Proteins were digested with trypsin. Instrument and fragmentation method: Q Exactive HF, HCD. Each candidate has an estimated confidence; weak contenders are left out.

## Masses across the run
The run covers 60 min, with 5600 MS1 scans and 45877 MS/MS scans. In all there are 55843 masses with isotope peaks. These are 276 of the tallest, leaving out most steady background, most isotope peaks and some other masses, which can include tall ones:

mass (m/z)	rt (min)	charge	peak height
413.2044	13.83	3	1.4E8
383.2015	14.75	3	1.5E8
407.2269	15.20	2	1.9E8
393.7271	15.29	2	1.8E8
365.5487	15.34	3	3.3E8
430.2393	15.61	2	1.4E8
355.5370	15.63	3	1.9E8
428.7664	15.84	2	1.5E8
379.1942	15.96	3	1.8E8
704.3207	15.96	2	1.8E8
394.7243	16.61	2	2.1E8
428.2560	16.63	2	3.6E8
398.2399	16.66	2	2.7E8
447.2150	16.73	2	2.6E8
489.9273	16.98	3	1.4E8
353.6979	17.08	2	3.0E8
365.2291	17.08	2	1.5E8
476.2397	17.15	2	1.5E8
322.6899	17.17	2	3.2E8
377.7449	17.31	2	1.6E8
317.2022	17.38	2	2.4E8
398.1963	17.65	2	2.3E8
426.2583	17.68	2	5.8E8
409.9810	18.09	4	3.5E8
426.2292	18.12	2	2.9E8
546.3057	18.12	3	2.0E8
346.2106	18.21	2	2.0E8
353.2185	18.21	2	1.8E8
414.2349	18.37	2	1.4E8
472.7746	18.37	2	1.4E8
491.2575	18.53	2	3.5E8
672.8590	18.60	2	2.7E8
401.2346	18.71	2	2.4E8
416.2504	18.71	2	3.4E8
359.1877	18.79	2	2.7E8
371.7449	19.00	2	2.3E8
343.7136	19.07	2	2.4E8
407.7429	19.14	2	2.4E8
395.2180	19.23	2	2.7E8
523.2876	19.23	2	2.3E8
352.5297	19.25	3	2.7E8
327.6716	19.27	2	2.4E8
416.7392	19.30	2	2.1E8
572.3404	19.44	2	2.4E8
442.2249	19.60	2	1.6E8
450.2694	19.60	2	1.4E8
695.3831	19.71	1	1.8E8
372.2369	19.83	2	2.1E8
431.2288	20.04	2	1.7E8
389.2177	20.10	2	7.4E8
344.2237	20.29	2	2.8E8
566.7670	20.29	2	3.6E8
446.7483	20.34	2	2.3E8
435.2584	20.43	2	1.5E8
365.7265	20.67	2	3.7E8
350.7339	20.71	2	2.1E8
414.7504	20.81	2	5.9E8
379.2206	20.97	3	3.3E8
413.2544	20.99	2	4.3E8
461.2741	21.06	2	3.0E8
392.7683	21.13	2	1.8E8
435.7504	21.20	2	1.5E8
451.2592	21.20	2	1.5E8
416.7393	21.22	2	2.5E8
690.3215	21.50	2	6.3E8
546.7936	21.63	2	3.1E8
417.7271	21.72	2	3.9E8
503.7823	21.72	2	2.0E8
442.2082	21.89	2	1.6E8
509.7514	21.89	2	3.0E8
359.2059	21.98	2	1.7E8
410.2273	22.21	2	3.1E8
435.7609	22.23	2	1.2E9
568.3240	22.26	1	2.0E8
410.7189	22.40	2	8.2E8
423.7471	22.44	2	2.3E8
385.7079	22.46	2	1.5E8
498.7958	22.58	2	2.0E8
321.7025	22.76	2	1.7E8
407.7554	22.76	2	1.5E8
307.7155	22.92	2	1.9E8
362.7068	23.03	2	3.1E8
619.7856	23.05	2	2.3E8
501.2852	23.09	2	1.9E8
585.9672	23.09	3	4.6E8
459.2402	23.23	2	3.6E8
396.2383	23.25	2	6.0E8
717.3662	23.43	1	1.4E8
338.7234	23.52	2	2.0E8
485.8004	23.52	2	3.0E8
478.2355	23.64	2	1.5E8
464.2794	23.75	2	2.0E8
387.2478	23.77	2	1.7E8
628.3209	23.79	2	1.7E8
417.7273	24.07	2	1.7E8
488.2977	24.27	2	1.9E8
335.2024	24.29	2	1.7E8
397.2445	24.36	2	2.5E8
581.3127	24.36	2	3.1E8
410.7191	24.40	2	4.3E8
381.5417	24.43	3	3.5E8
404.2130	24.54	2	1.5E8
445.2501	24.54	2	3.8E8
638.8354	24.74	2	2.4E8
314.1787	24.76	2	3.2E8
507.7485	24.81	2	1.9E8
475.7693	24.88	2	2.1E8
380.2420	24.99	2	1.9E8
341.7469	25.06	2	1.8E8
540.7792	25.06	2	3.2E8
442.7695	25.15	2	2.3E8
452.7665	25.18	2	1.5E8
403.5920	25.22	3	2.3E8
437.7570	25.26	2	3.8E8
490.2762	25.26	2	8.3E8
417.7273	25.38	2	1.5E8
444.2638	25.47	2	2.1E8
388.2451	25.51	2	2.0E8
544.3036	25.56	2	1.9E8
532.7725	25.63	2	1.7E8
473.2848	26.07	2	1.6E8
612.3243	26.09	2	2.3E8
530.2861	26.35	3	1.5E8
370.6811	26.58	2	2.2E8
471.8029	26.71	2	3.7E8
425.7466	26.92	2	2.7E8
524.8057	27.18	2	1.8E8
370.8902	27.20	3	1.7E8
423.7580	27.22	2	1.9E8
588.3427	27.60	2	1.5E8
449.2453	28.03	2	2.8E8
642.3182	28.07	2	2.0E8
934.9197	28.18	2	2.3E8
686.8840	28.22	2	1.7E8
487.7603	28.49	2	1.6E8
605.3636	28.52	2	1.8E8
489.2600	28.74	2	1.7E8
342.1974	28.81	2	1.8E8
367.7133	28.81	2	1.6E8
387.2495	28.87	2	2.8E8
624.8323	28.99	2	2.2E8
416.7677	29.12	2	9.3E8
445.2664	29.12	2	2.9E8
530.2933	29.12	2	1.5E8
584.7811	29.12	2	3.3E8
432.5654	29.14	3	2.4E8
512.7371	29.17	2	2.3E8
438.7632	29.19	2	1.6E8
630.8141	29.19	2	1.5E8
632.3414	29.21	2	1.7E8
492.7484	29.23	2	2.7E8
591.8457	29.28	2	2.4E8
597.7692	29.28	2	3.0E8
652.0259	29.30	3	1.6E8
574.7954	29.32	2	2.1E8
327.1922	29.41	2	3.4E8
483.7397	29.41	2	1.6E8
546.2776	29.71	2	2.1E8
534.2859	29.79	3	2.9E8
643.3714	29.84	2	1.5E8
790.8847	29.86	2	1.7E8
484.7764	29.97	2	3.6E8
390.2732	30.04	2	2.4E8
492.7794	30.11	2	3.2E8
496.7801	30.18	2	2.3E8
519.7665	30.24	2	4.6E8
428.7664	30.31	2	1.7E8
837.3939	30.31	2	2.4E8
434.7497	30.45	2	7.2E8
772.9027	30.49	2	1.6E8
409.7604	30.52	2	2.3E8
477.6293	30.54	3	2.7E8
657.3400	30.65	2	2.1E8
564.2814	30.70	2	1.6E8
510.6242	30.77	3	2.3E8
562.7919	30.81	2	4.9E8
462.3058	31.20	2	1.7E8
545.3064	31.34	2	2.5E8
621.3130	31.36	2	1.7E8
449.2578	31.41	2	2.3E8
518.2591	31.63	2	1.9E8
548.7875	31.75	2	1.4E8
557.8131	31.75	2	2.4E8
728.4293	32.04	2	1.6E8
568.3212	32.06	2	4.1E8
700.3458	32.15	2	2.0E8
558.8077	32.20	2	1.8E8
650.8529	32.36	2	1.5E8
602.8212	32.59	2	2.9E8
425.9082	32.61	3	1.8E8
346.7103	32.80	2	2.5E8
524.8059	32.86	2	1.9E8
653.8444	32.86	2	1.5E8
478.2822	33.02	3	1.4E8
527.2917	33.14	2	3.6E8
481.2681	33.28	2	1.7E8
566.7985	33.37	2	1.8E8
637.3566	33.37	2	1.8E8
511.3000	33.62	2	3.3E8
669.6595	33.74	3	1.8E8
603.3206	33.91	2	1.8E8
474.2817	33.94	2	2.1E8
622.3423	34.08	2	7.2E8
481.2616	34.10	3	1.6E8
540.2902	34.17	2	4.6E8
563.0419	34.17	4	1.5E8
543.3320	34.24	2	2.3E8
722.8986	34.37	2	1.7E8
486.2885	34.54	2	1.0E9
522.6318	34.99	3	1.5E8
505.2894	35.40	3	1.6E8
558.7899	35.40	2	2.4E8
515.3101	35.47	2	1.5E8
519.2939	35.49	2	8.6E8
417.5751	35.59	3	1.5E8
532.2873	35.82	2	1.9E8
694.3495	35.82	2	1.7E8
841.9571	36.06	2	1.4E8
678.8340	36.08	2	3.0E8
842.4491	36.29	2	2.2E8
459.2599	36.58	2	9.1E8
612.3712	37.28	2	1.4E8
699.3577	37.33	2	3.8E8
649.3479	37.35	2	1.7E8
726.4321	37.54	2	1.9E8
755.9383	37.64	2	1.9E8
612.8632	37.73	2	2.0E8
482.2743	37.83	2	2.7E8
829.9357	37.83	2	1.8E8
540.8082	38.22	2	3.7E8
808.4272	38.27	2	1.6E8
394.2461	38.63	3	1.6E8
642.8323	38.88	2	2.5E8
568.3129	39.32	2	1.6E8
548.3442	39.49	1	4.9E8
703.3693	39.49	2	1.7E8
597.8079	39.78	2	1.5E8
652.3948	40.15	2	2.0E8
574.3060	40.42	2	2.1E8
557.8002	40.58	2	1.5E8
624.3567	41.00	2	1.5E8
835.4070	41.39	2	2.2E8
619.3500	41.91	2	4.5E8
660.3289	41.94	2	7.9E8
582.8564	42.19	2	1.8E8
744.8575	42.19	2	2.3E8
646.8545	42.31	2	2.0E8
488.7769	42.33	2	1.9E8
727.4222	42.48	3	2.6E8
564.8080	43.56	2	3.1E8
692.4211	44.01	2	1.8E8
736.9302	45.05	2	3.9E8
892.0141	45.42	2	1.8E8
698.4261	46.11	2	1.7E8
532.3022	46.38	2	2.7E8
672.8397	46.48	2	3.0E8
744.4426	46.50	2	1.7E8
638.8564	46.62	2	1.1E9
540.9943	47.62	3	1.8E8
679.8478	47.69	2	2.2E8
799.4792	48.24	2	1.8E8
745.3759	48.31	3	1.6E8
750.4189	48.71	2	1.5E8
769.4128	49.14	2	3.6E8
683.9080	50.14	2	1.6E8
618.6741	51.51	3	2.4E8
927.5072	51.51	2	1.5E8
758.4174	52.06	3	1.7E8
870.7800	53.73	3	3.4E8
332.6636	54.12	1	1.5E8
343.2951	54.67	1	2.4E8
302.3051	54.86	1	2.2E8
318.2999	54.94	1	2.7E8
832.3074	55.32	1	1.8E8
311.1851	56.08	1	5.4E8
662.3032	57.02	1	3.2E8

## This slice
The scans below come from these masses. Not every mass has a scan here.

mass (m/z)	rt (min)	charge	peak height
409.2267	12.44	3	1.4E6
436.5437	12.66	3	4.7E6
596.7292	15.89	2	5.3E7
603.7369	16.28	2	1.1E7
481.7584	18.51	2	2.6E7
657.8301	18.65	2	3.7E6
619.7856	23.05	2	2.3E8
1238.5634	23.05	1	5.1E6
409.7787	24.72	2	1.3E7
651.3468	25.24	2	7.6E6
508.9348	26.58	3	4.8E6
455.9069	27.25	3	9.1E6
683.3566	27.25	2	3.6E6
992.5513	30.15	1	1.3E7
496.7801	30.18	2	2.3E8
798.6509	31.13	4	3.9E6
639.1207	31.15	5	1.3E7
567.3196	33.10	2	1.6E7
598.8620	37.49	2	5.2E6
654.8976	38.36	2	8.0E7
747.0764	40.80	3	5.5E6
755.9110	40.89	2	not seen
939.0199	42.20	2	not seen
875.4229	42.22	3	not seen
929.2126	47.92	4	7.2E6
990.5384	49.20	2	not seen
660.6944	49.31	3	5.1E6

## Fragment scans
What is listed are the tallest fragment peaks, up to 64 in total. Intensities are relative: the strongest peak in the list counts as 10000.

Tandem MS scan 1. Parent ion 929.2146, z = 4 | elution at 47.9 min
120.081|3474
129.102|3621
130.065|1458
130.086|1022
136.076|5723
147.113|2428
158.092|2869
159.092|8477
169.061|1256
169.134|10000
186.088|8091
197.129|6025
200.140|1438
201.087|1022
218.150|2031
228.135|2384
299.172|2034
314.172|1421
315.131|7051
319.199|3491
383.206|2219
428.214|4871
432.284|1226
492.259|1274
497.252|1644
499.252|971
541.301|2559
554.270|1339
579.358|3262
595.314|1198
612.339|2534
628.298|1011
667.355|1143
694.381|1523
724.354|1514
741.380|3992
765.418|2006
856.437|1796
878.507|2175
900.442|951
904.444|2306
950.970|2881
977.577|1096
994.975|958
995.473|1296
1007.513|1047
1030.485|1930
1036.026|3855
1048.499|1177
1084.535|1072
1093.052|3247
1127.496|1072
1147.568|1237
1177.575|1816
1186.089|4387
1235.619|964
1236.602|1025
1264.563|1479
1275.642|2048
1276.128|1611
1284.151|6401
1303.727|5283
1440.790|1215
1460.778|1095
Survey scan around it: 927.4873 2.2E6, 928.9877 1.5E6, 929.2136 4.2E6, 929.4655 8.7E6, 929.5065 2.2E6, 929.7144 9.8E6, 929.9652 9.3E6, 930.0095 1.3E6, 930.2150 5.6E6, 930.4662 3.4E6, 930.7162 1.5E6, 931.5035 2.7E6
ID: no confident match

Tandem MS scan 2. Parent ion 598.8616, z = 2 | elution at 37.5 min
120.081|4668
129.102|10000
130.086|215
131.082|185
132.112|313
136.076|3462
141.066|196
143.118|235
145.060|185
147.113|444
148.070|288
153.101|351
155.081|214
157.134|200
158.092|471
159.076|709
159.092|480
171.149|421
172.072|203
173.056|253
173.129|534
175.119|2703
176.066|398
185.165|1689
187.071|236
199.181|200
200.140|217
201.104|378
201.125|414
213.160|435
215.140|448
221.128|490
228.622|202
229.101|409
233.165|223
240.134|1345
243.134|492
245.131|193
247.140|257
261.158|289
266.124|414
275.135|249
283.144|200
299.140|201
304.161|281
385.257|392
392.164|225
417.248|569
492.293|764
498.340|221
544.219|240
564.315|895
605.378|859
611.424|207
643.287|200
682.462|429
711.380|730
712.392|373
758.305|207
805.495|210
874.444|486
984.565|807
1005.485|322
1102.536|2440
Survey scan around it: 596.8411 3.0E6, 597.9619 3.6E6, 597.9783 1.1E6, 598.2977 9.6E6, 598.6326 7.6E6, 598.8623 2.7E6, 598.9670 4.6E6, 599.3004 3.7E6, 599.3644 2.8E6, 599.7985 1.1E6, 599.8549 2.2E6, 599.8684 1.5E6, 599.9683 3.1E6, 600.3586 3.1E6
ID: LVGNMALLPIR (99%)
Identified fragments:
mz,ion
158.092,y1-NH3
175.119,y1
185.165,a2
213.160,b2
385.257,y3
498.340,y4
611.424,y5
682.462,y6
984.565,y9

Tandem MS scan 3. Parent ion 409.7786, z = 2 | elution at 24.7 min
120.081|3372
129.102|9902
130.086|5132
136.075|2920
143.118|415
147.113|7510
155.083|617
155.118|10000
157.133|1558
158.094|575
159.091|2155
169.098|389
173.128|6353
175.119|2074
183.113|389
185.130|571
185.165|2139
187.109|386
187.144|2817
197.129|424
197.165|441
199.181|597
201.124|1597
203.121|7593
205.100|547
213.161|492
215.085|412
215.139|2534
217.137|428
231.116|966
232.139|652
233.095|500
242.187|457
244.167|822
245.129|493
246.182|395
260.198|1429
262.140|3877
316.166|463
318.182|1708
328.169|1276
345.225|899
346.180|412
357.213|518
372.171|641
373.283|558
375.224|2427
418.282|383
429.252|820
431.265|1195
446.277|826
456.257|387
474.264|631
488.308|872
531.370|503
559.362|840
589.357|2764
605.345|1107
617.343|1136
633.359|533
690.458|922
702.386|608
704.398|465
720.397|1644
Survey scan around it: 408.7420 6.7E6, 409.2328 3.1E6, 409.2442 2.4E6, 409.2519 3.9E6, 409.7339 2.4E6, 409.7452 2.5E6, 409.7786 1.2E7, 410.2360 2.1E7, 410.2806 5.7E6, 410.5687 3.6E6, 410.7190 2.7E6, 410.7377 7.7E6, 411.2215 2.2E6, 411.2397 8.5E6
ID: KGFIILK (85%)
Identified fragments:
mz,ion
120.081,imm F
129.102,y1-H2O
130.086,y1-NH3
147.113,y1
169.098,b2-NH3
242.187,y2-H2O
260.198,y2
316.166,b3-NH3
318.182,internal-GFI
373.283,y3
418.282,a4
429.252,b4-NH3
431.265,internal-GFII
446.277,b4
531.370,a5
559.362,b5
690.458,y6

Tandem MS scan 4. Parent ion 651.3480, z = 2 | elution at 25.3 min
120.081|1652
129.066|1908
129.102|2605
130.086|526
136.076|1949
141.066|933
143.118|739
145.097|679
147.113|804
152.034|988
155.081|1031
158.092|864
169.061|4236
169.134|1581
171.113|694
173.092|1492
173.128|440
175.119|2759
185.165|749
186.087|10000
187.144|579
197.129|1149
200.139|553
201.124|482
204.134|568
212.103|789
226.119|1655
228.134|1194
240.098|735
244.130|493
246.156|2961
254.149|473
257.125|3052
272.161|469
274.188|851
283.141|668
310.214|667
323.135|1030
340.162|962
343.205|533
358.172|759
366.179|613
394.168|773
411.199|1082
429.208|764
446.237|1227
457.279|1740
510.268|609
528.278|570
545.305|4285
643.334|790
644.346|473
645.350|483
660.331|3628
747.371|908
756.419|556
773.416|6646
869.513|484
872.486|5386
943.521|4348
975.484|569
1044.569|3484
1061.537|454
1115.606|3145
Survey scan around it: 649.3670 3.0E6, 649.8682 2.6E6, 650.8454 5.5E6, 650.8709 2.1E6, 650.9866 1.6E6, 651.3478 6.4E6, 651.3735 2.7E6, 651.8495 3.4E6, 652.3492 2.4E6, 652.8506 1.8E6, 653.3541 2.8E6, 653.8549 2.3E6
ID: GQATAVIDVAEAR selected as M+1 (99%)
Identified fragments:
mz,ion
143.118,internal-AV-CO
145.097,internal-AT-CO
155.081,internal-AT-H2O
158.092,a2
169.061,b2-NH3
171.113,internal-AV
173.092,internal-AT
175.119,y1
186.087,b2
226.119,internal-ATA-H2O
240.098,b3-NH3
244.130,internal-ATA
246.156,y2
254.149,internal-TAV-H2O
257.125,b3
272.161,internal-TAV
340.162,b4-H2O
358.172,b4
411.199,b5-H2O
429.208,b5
446.237,y4
510.268,b6-H2O
528.278,b6
545.305,y5
660.331,y6
773.416,y7
872.486,y8
943.521,y9
1044.569,y10
1115.606,y11

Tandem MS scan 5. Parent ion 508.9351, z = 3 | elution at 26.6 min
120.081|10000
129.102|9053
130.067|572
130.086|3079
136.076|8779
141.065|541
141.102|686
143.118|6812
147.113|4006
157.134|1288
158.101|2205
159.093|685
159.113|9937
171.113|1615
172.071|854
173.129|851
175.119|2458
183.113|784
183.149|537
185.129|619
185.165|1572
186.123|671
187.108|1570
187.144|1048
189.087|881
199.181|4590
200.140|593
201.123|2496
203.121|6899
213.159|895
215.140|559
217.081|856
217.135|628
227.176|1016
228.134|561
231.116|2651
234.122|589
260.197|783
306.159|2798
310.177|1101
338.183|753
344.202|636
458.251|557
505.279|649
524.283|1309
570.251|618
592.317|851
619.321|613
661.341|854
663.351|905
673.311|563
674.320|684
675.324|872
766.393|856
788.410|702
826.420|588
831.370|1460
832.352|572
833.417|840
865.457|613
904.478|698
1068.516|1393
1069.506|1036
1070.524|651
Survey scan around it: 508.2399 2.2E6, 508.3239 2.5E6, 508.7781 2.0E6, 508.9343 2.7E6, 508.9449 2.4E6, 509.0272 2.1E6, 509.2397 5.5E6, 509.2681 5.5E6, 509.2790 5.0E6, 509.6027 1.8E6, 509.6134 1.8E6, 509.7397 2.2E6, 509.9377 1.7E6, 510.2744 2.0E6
ID: MVLIGGGAYAGEMKK (95%)
Identified fragments:
mz,ion
129.102,y1-H2O
130.086,y1-NH3
136.076,imm Y
147.113,y1
172.071,internal-GGG
203.121,a2
228.134,internal-IGG
231.116,b2
344.202,b3
592.317,y5
663.351,y6
826.420,y7
1068.516,y11

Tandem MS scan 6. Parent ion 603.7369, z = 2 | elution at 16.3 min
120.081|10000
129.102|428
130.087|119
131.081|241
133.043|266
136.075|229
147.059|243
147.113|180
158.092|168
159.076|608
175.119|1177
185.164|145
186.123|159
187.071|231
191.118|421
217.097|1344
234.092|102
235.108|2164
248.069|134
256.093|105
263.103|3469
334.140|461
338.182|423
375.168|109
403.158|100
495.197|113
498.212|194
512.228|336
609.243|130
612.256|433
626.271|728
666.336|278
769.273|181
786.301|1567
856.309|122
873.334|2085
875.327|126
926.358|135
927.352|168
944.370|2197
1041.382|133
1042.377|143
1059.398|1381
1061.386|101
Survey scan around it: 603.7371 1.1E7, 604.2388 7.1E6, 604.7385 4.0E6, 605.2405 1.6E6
ID: FDASC(+71.04)NC(+57.02)YR (90%)
Identified fragments:
mz,ion
120.081,imm F
131.081,internal-AS-CO
133.043,imm C(cam)
136.075,imm Y
158.092,y1-NH3
159.076,internal-AS
175.119,y1
187.071,internal-DA
235.108,a2
263.103,b2
334.140,b3
338.182,y2
403.158,b4-H2O
498.212,y3
612.256,y4
769.273,y5-NH3
786.301,y5
856.309,y6-NH3
873.334,y6
926.358,y7-H2O
927.352,y7-NH3
944.370,y7
1041.382,y8-H2O
1042.377,y8-NH3
1059.398,y8

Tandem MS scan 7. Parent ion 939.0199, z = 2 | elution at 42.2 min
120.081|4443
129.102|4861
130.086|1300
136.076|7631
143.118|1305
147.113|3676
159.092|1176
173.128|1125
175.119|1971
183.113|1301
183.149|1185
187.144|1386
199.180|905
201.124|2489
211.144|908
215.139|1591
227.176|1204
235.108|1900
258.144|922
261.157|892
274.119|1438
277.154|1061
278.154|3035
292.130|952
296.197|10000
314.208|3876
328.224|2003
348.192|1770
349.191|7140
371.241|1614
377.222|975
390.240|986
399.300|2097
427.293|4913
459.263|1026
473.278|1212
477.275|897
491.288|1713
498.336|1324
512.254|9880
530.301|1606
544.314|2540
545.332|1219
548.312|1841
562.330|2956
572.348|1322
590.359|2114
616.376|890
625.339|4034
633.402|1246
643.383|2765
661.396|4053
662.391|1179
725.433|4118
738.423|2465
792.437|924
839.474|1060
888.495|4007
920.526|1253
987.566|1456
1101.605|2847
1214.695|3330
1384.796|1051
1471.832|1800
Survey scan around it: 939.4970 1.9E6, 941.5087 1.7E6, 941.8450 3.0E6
ID: FSGISGILNVYPASVPVR selected as M+1 (99%)
Identified fragments:
mz,ion
120.081,imm F
136.076,imm Y
175.119,y1
235.108,b2
258.144,internal-SGI
274.119,b3-H2O
292.130,b3
296.197,internal-VPV
371.241,y3
725.433,y7
888.495,y8
987.566,y9
1101.605,y10
1214.695,y11
1384.796,y13
1471.832,y14

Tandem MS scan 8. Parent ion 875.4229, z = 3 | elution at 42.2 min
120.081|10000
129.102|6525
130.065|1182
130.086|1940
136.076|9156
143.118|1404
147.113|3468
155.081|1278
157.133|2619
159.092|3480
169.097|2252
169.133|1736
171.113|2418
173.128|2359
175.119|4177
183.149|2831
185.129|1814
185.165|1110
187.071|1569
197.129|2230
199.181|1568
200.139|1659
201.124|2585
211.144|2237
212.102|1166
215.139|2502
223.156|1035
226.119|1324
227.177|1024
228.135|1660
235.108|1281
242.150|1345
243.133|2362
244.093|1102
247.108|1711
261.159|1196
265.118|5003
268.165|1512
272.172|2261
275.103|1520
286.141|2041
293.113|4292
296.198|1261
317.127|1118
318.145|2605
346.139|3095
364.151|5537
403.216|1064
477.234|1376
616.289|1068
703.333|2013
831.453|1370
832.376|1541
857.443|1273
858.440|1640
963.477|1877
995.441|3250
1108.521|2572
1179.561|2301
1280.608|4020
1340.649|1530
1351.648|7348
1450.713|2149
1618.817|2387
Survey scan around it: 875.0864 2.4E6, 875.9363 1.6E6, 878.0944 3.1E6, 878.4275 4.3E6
ID: EYALLDGENPAVATAIYEHYMPR selected as M+1 (99%)
Identified fragments:
mz,ion
136.076,imm Y
143.118,internal-AV-CO
157.133,internal-AL-CO
169.097,internal-PA
171.113,internal-AV
175.119,y1
185.129,internal-AL
187.071,internal-GE
199.181,internal-LL-CO
212.102,internal-NP
227.177,internal-LL
235.108,internal-YA
242.150,internal-AVA
244.093,internal-EN
265.118,a2
268.165,internal-PAV
272.172,y2
275.103,b2-H2O
286.141,internal-LDG
293.113,b2
346.139,b3-H2O
364.151,b3
403.216,y3
477.234,b4
703.333,y5
832.376,y6
995.441,y7
1108.521,y8
1179.561,y9
1280.608,y10
1351.648,y11
1450.713,y12
1618.817,y14

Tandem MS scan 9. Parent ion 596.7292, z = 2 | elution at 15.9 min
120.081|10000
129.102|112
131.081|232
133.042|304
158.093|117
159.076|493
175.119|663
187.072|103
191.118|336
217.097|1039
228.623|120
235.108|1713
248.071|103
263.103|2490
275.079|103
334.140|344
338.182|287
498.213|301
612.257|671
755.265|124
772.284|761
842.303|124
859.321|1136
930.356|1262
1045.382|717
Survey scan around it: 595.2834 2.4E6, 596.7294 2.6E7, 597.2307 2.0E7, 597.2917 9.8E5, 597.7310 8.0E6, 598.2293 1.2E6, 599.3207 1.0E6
Relative to scan 6, the neutral mass is about 14.02 Da lighter. Recurring here: that scan's b2, b3, y1, y2, y3 and y4. Moved by the same mass: scan 6's y5 to 772.284, y6 to 859.321, y7 to 930.356, y8 to 1045.382.
ID: FDASC(+57.02)NC(+57.02)YR (99%)
Identified fragments:
mz,ion
120.081,imm F
131.081,internal-AS-CO
133.042,imm C(cam)
158.093,y1-NH3
159.076,internal-AS
175.119,y1
187.072,internal-DA
235.108,a2
248.071,internal-SC(+57.02)
263.103,b2
275.079,internal-C(+57.02)N
334.140,b3
338.182,y2
498.213,y3
612.257,y4
755.265,y5-NH3
772.284,y5
859.321,y6
930.356,y7
1045.382,y8

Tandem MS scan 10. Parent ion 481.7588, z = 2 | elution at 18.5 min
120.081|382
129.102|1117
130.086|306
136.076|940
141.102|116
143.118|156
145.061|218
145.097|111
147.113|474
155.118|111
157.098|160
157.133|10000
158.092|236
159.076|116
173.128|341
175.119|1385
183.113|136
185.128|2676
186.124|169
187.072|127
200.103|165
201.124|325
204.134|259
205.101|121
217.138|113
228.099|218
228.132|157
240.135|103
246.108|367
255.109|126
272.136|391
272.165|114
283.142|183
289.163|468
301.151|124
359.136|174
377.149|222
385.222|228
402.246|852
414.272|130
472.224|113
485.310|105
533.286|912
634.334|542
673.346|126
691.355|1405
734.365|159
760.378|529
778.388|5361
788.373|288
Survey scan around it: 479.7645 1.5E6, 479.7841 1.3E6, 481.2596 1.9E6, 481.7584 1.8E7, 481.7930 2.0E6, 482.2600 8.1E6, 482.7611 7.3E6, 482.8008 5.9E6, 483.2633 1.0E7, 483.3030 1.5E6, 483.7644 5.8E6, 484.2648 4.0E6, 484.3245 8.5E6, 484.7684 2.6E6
ID: ALSGTMINR (99%)
Identified fragments:
mz,ion
145.061,internal-SG
157.133,a2
158.092,y1-NH3
159.076,internal-GT
173.128,internal-LS-CO
175.119,y1
183.113,internal-LS-H2O
185.128,b2
201.124,internal-LS
228.099,internal-SGT-H2O
228.132,internal-IN
246.108,internal-SGT
272.136,y2-NH3
289.163,y2
377.149,internal-SGTM
385.222,y3-NH3
402.246,y3
533.286,y4
634.334,y5
673.346,y6-H2O
691.355,y6
760.378,y7-H2O
778.388,y7

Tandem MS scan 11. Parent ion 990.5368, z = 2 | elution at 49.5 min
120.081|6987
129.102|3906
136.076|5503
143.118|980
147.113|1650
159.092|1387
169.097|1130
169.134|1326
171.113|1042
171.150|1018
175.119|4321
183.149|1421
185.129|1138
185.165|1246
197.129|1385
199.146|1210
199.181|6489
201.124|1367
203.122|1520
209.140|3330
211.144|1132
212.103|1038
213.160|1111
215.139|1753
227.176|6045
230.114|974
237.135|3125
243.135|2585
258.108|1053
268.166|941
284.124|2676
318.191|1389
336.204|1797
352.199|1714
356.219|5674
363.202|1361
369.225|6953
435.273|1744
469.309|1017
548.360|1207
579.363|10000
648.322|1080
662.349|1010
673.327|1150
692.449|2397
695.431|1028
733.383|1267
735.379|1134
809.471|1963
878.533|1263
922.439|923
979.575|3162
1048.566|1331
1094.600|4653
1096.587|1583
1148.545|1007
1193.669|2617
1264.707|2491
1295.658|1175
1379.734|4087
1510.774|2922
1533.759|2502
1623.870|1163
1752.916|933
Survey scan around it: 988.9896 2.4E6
ID: IIELMDAVDTWIPLPPR selected as M+1 (99%)
Identified fragments:
mz,ion
143.118,internal-AV-CO
159.092,imm W
171.113,internal-AV
175.119,y1
183.149,internal-IP-CO
199.181,a2
211.144,internal-IP
215.139,internal-IE-CO
227.176,b2
243.135,internal-IE
352.199,y3-NH3
356.219,b3
369.225,y3
579.363,y5
692.449,y6
878.533,y7
979.575,y8
1094.600,y9
1193.669,y10
1264.707,y11
1379.734,y12
1510.774,y13
1623.870,y14
1752.916,y15

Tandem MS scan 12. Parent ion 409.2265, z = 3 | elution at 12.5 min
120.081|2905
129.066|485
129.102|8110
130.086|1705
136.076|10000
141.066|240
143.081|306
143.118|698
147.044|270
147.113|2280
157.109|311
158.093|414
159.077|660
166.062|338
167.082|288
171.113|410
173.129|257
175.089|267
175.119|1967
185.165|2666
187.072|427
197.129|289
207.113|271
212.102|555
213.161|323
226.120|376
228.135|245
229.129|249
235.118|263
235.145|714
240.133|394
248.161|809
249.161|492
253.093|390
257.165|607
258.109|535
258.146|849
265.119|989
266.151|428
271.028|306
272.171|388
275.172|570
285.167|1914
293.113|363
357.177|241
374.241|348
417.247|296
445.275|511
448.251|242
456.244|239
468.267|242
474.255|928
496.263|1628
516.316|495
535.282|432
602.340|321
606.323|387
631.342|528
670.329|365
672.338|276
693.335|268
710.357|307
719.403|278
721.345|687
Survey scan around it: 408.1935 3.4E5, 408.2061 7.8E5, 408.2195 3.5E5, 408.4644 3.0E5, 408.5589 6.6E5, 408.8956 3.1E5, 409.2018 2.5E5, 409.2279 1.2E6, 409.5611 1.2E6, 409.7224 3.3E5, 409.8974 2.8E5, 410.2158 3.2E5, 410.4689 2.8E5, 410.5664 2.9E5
ID: RQPNVDAAVQK (99%)
Identified fragments:
mz,ion
129.102,y1-H2O
130.086,y1-NH3
147.113,y1
258.109,internal-DAA
258.146,y2-NH3
275.172,y2
285.167,b2
357.177,internal-VDAA
374.241,y3
445.275,y4
468.267,a4
496.263,b4
516.316,y5
535.282,y10²⁺
631.342,y6
693.335,b6-NH3
710.357,b6

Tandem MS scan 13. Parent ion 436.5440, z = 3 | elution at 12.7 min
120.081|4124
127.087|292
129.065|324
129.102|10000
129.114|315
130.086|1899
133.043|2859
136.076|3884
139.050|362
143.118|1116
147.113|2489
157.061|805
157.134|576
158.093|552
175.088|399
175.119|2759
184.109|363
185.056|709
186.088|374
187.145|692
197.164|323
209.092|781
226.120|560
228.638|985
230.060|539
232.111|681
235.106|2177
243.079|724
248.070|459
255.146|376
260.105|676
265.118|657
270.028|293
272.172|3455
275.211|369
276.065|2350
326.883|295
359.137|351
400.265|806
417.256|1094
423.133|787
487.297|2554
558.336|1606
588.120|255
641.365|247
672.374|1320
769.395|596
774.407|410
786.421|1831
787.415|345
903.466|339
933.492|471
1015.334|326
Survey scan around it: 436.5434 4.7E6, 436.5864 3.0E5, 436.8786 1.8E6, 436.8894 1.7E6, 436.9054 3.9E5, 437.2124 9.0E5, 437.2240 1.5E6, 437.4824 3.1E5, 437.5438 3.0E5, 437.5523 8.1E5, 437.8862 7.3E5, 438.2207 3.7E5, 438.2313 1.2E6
ID: VC(+57.02)DFNNASKPR (99%)
Identified fragments:
mz,ion
120.081,imm F
129.114,imm R
133.043,imm C(cam)
158.093,y1-NH3
175.119,y1
232.111,a2
255.146,y2-NH3
260.105,b2
272.172,y2
400.265,y3
423.133,internal-C(+57.02)DF
487.297,y4
558.336,y5
672.374,y6
769.395,y7-NH3
786.421,y7
933.492,y8

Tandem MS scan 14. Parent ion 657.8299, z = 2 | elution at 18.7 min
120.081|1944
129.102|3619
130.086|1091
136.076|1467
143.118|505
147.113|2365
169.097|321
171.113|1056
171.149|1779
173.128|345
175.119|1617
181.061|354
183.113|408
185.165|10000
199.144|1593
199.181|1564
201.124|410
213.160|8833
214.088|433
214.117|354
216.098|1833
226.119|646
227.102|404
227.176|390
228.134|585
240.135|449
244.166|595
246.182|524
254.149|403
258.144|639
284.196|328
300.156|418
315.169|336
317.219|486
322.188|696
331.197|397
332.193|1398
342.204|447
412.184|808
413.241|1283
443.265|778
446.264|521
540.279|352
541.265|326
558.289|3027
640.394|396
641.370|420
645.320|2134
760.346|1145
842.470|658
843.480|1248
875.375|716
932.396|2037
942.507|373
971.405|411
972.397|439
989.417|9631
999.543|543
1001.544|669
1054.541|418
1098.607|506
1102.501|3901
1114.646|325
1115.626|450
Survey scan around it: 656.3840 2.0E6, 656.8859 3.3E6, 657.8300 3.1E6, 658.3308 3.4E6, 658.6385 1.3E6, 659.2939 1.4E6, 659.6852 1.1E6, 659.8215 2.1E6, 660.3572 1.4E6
ID: VLIGGDDSPEGQK (99%)
Identified fragments:
mz,ion
129.102,y1-H2O
130.086,y1-NH3
143.118,internal-IG-CO
147.113,y1
171.113,internal-IG
185.165,a2
199.181,internal-LI-CO
213.160,b2
227.102,internal-PE
227.176,internal-LI
228.134,internal-IGG
258.144,y2-NH3
284.196,internal-LIG
315.169,y3-NH3
332.193,y3
412.184,internal-PEGQ
540.279,y5-H2O
541.265,y5-NH3
558.289,y5
645.320,y6
760.346,y7
875.375,y8
932.396,y9
971.405,y10-H2O
972.397,y10-NH3
989.417,y10
1102.501,y11

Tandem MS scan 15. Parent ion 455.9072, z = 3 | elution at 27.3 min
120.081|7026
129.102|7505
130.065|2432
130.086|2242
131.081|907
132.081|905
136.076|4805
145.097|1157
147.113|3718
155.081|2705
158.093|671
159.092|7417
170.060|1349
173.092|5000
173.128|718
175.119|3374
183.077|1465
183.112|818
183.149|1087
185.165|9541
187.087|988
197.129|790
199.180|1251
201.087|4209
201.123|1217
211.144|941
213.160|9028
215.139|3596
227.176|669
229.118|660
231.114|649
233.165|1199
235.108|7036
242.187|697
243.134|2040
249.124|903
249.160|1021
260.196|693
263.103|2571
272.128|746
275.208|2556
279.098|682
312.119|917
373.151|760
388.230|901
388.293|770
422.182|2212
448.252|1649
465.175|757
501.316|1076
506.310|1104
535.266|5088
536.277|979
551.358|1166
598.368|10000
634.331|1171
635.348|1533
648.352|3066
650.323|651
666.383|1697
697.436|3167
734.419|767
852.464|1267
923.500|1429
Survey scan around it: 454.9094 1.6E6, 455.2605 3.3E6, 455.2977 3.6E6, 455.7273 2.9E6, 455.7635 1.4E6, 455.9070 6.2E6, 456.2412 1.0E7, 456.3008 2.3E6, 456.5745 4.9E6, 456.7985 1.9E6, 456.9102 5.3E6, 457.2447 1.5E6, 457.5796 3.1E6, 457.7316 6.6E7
ID: IEAEAWDYIKK (99%)
Identified fragments:
mz,ion
129.102,y1-H2O
130.086,y1-NH3
136.076,imm Y
147.113,y1
159.092,imm W
215.139,a2
243.134,b2
275.208,y2
373.151,internal-AWD
388.293,y3
465.175,internal-WDY
551.358,y4
666.383,y5
852.464,y6
923.500,y7
Probable second peptide in the scan: VIVPLVNR [z=2] - y1 175.119, b2 213.160, y3 388.230, y4 501.316, y5 598.368, y6 697.436

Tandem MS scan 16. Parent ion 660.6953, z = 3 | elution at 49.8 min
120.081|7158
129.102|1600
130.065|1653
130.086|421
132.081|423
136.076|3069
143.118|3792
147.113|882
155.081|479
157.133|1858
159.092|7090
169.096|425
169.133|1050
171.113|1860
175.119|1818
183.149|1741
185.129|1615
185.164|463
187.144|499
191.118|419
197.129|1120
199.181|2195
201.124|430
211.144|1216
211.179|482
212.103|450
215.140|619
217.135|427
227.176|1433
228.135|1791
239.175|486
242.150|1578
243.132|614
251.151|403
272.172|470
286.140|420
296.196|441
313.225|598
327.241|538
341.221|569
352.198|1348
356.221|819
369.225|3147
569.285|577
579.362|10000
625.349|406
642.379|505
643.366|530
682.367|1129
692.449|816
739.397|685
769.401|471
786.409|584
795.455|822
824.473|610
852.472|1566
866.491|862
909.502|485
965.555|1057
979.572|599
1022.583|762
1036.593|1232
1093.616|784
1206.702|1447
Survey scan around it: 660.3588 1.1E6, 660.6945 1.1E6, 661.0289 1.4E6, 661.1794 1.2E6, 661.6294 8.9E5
ID: IIELMDAVDTWIPLPPR selected as M+1 (99%)
Identified fragments:
mz,ion
159.092,imm W
175.119,y1
199.181,a2
227.176,b2
272.172,y2
286.140,internal-DAV
352.198,y3-NH3
356.221,b3
369.225,y3
579.362,y5
692.449,y6
786.409,b7
979.572,y8

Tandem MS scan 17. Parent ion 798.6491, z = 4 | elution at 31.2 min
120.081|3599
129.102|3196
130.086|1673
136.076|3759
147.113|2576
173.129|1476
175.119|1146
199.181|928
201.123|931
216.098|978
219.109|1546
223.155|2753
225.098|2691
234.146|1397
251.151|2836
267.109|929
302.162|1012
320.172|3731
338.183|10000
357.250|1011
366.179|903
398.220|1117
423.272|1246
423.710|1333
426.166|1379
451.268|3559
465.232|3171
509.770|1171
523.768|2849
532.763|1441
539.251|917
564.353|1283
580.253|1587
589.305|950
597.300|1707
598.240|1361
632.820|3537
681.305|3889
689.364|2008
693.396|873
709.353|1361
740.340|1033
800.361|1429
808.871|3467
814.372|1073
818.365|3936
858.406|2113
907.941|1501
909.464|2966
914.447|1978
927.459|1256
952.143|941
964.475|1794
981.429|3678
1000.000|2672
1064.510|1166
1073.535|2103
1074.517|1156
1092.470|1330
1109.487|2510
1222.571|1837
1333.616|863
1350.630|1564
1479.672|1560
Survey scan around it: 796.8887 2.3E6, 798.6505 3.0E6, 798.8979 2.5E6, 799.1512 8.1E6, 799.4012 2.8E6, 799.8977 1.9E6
ID: LSHILETDHFALVVHEQIQYHTDGSSSK (99%)
Identified fragments:
mz,ion
120.081,imm F
129.102,y1-H2O
130.086,y1-NH3
136.076,imm Y
147.113,y1
173.129,a2
201.123,b2
223.155,internal-HI-CO
225.098,internal-SH
234.146,y2
251.151,internal-HI
267.109,internal-HE
320.172,b3-H2O
338.183,b3
366.179,internal-VHE
423.272,a4
451.268,b4
465.232,y5
523.768,b9²⁺
564.353,b5
580.253,y6
597.300,b10²⁺
632.820,b11²⁺
681.305,y7
689.364,b12²⁺
693.396,b6
740.340,y13²⁺
800.361,y8-H2O
808.871,y14²⁺
818.365,y8
858.406,y15²⁺
907.941,y16²⁺
909.464,b8
914.447,y24³⁺
952.143,y25³⁺
964.475,y17²⁺
981.429,y9
1000.000,y18²⁺
1073.535,y19²⁺
1092.470,y10-NH3
1109.487,y10
1222.571,y11
1333.616,y12-NH3
1350.630,y12
1479.672,y13

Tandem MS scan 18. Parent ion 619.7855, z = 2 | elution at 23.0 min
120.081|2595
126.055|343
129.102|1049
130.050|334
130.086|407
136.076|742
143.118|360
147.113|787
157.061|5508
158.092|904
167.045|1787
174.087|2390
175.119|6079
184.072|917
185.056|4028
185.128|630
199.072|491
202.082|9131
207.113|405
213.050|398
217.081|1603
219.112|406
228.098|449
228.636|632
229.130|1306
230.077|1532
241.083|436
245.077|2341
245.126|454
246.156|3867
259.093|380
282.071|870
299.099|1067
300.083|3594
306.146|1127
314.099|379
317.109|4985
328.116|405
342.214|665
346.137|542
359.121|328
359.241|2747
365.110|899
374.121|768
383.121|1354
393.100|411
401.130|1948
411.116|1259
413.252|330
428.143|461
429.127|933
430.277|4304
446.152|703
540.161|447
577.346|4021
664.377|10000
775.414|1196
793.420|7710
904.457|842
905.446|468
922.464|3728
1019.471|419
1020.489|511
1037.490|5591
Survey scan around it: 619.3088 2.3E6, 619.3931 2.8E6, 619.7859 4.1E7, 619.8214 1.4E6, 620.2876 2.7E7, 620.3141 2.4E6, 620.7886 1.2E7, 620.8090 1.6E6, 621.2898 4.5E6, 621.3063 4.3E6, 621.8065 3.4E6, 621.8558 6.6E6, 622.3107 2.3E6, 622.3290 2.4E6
ID: SNDEESFALAR (99%)
Identified fragments:
mz,ion
120.081,imm F
158.092,y1-NH3
174.087,a2
175.119,y1
184.072,b2-H2O
185.056,b2-NH3
185.128,internal-AL
199.072,internal-ES-H2O
202.082,b2
217.081,internal-ES
219.112,internal-FA
229.130,y2-NH3
230.077,internal-ND
241.083,internal-EE-H2O
245.077,internal-DE
246.156,y2
259.093,internal-EE
299.099,b3-H2O
300.083,b3-NH3
306.146,internal-SFA
317.109,b3
342.214,y3-NH3
359.121,internal-NDE
359.241,y3
374.121,internal-DEE
413.252,y4-NH3
428.143,b4-H2O
429.127,b4-NH3
430.277,y4
446.152,b4
577.346,y5
664.377,y6
775.414,y7-H2O
793.420,y7
904.457,y8-H2O
922.464,y8
1019.471,y9-H2O
1037.490,y9

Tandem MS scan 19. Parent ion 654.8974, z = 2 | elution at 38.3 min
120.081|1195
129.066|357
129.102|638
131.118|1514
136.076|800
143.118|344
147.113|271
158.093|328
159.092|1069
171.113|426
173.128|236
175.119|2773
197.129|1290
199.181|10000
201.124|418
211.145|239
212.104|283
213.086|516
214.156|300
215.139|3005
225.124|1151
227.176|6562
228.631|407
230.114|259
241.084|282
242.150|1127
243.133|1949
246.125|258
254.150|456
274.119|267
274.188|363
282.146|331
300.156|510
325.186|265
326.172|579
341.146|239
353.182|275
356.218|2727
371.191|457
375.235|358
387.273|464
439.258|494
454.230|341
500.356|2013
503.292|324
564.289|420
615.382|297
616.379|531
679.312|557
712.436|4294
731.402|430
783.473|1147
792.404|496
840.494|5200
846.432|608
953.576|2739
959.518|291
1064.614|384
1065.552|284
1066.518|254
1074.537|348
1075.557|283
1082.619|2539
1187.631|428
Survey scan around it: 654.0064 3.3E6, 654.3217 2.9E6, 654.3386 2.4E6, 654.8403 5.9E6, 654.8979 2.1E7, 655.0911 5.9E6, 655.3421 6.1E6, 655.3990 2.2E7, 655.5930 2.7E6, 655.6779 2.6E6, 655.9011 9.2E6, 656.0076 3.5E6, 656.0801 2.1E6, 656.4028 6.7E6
ID: LLELGAPDIIVR (99%)
Identified fragments:
mz,ion
129.066,internal-GA
143.118,internal-LG-CO
158.093,y1-NH3
171.113,internal-LG
175.119,y1
199.181,a2
213.086,internal-PD
215.139,internal-LE-CO
225.124,internal-LE-H2O
227.176,b2
242.150,internal-LGA
243.133,internal-LE
274.188,y2
282.146,internal-ELG-H2O
300.156,internal-ELG
326.172,internal-PDI
341.146,internal-GAPD
356.218,b3
371.191,internal-ELGA
387.273,y3
439.258,internal-PDII
500.356,y4
615.382,y5
712.436,y6
783.473,y7
840.494,y8
953.576,y9
1064.614,y10-H2O
1082.619,y10

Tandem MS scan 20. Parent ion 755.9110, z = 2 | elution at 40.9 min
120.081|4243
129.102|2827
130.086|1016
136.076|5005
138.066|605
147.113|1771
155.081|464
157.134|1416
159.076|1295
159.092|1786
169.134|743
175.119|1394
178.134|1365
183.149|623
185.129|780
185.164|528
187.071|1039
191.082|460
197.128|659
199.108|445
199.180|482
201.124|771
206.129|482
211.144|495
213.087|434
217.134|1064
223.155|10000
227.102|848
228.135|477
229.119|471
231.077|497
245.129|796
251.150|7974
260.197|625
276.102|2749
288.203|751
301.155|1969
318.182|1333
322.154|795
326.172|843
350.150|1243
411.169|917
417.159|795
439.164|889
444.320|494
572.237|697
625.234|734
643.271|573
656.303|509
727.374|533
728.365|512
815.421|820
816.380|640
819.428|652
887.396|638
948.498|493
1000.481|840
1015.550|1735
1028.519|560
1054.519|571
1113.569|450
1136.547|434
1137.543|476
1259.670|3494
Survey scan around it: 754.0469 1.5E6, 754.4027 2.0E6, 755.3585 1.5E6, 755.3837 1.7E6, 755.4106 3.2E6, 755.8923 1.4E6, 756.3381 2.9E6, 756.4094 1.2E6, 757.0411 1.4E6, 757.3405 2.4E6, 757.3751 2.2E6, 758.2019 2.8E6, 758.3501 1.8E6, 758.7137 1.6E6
ID: HLPFPVEMDALLK selected as M+1 (99%)
Identified fragments:
mz,ion
120.081,imm F
129.102,y1-H2O
130.086,y1-NH3
147.113,y1
223.155,a2
251.150,b2
260.197,y2
326.172,internal-PVE
444.320,y4
572.237,internal-PVEMD
643.271,internal-PVEMDA
819.428,y7
1015.550,y9
1137.543,b10
1259.670,y11

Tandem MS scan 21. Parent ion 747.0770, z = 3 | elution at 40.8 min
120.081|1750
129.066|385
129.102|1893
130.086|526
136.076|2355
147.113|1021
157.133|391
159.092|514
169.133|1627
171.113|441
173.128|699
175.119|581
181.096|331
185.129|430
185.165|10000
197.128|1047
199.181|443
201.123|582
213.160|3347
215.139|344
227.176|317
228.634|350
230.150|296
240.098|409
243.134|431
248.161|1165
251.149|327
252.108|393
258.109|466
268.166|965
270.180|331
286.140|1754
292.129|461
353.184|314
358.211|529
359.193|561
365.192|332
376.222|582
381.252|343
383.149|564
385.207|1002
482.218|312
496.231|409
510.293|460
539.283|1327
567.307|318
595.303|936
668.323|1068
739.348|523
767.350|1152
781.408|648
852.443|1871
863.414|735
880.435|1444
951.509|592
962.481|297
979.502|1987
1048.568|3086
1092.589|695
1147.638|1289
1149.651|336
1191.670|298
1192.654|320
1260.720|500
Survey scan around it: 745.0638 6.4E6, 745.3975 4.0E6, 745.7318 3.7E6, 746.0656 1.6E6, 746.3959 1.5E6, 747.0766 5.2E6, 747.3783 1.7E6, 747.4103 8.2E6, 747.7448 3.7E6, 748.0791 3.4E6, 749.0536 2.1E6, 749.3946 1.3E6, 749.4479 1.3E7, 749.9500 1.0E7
ID: VLGDLVMNHIVPVAIEYQTK (99%)
Identified fragments:
mz,ion
129.102,y1-H2O
130.086,y1-NH3
136.076,imm Y
147.113,y1
157.133,internal-AI-CO
169.133,internal-VP-CO
171.113,internal-LG
185.129,internal-AI
185.165,a2
197.128,internal-VP
213.160,b2
215.139,internal-IE-CO
230.150,y2-H2O
243.134,internal-IE
248.161,y2
251.149,internal-HI
252.108,internal-NH
268.166,internal-PVA
270.180,b3
286.140,internal-LGD
292.129,internal-YQ
358.211,y3-H2O
359.193,y3-NH3
365.192,internal-NHI
376.222,y3
381.252,internal-PVAI
383.149,internal-MNH
385.207,b4
482.218,internal-VMNH
496.231,internal-MNHI
510.293,internal-PVAIE
539.283,y4
668.323,y5
781.408,y6
852.443,y7
951.509,y8
962.481,b9-NH3
979.502,b9
1048.568,y9
1092.589,b10
1147.638,y10
1191.670,b11
1260.720,y11

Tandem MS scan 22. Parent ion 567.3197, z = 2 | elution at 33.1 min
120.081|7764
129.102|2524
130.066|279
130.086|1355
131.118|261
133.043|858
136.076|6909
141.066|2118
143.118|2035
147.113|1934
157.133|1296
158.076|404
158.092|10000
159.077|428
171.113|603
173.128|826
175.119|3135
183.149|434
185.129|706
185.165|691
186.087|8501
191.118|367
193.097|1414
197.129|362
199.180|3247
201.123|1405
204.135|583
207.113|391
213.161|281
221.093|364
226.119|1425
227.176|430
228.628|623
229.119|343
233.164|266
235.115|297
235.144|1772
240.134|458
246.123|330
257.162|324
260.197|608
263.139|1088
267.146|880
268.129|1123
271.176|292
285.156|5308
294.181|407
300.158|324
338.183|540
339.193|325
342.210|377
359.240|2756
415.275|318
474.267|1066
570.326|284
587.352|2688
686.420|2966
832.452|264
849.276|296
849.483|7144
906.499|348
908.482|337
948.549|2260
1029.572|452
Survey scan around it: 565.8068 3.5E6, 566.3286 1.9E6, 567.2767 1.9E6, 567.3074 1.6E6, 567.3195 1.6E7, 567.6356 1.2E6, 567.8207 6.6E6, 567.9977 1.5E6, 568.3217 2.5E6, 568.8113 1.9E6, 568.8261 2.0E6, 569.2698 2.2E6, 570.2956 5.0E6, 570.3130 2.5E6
ID: NAVYVLDAIR (99%)
Identified fragments:
mz,ion
136.076,imm Y
143.118,internal-AV-CO
157.133,internal-AI-CO
158.092,a2
171.113,internal-AV
175.119,y1
185.129,internal-AI
185.165,internal-VL-CO
186.087,b2
201.123,internal-LD-CO
213.161,internal-VL
229.119,internal-LD
235.144,internal-VY-CO
257.162,a3
263.139,internal-VY
267.146,b3-H2O
268.129,b3-NH3
271.176,y2-NH3
285.156,b3
294.181,y5²⁺
300.158,internal-LDA
342.210,y3-NH3
359.240,y3
474.267,y4
570.326,y5-NH3
587.352,y5
686.420,y6
832.452,y7-NH3
849.483,y7
948.549,y8

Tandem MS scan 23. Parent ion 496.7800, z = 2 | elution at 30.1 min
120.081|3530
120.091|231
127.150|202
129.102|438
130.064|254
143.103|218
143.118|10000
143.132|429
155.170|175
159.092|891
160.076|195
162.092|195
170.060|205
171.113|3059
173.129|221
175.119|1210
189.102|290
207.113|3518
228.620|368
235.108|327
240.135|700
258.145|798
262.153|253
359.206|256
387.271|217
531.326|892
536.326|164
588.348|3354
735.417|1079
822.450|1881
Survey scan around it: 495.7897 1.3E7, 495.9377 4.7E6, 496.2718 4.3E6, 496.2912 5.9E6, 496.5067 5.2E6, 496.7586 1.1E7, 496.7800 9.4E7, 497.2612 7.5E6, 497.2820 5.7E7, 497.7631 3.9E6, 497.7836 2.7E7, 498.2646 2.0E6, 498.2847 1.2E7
ID: GLSFGGSLVR (99%)
Identified fragments:
mz,ion
120.081,imm F
143.118,a2
171.113,b2
175.119,y1
207.113,internal-SF-CO
235.108,internal-SF
240.135,b3-H2O
258.145,b3
359.206,y7-H2O²⁺
387.271,y3
531.326,y5
588.348,y6
735.417,y7
822.450,y8

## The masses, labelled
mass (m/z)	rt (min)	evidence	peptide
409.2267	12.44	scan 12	RQPNVDAAVQK
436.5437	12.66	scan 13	VC(+57.02)DFNNASKPR
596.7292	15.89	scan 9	FDASC(+57.02)NC(+57.02)YR
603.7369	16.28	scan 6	FDASC(+71.04)NC(+57.02)YR
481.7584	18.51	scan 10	ALSGTMINR
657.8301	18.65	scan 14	VLIGGDDSPEGQK
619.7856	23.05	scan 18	SNDEESFALAR
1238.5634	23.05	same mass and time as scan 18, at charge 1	SNDEESFALAR
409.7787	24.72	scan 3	KGFIILK
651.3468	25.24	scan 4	GQATAVIDVAEAR selected as M+1
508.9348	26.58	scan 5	MVLIGGGAYAGEMKK
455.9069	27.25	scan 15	IEAEAWDYIKK
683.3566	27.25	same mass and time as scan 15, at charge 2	IEAEAWDYIKK
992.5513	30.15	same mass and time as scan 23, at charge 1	GLSFGGSLVR
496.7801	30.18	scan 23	GLSFGGSLVR
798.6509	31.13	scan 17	LSHILETDHFALVVHEQIQYHTDGSSSK
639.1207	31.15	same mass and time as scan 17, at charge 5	LSHILETDHFALVVHEQIQYHTDGSSSK
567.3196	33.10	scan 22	NAVYVLDAIR
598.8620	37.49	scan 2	LVGNMALLPIR
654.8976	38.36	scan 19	LLELGAPDIIVR
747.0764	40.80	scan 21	VLGDLVMNHIVPVAIEYQTK
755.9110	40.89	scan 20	HLPFPVEMDALLK selected as M+1
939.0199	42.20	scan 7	FSGISGILNVYPASVPVR selected as M+1
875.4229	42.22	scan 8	EYALLDGENPAVATAIYEHYMPR selected as M+1
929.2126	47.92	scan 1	unknown
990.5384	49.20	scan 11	IIELMDAVDTWIPLPPR selected as M+1
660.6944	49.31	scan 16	IIELMDAVDTWIPLPPR selected as M+1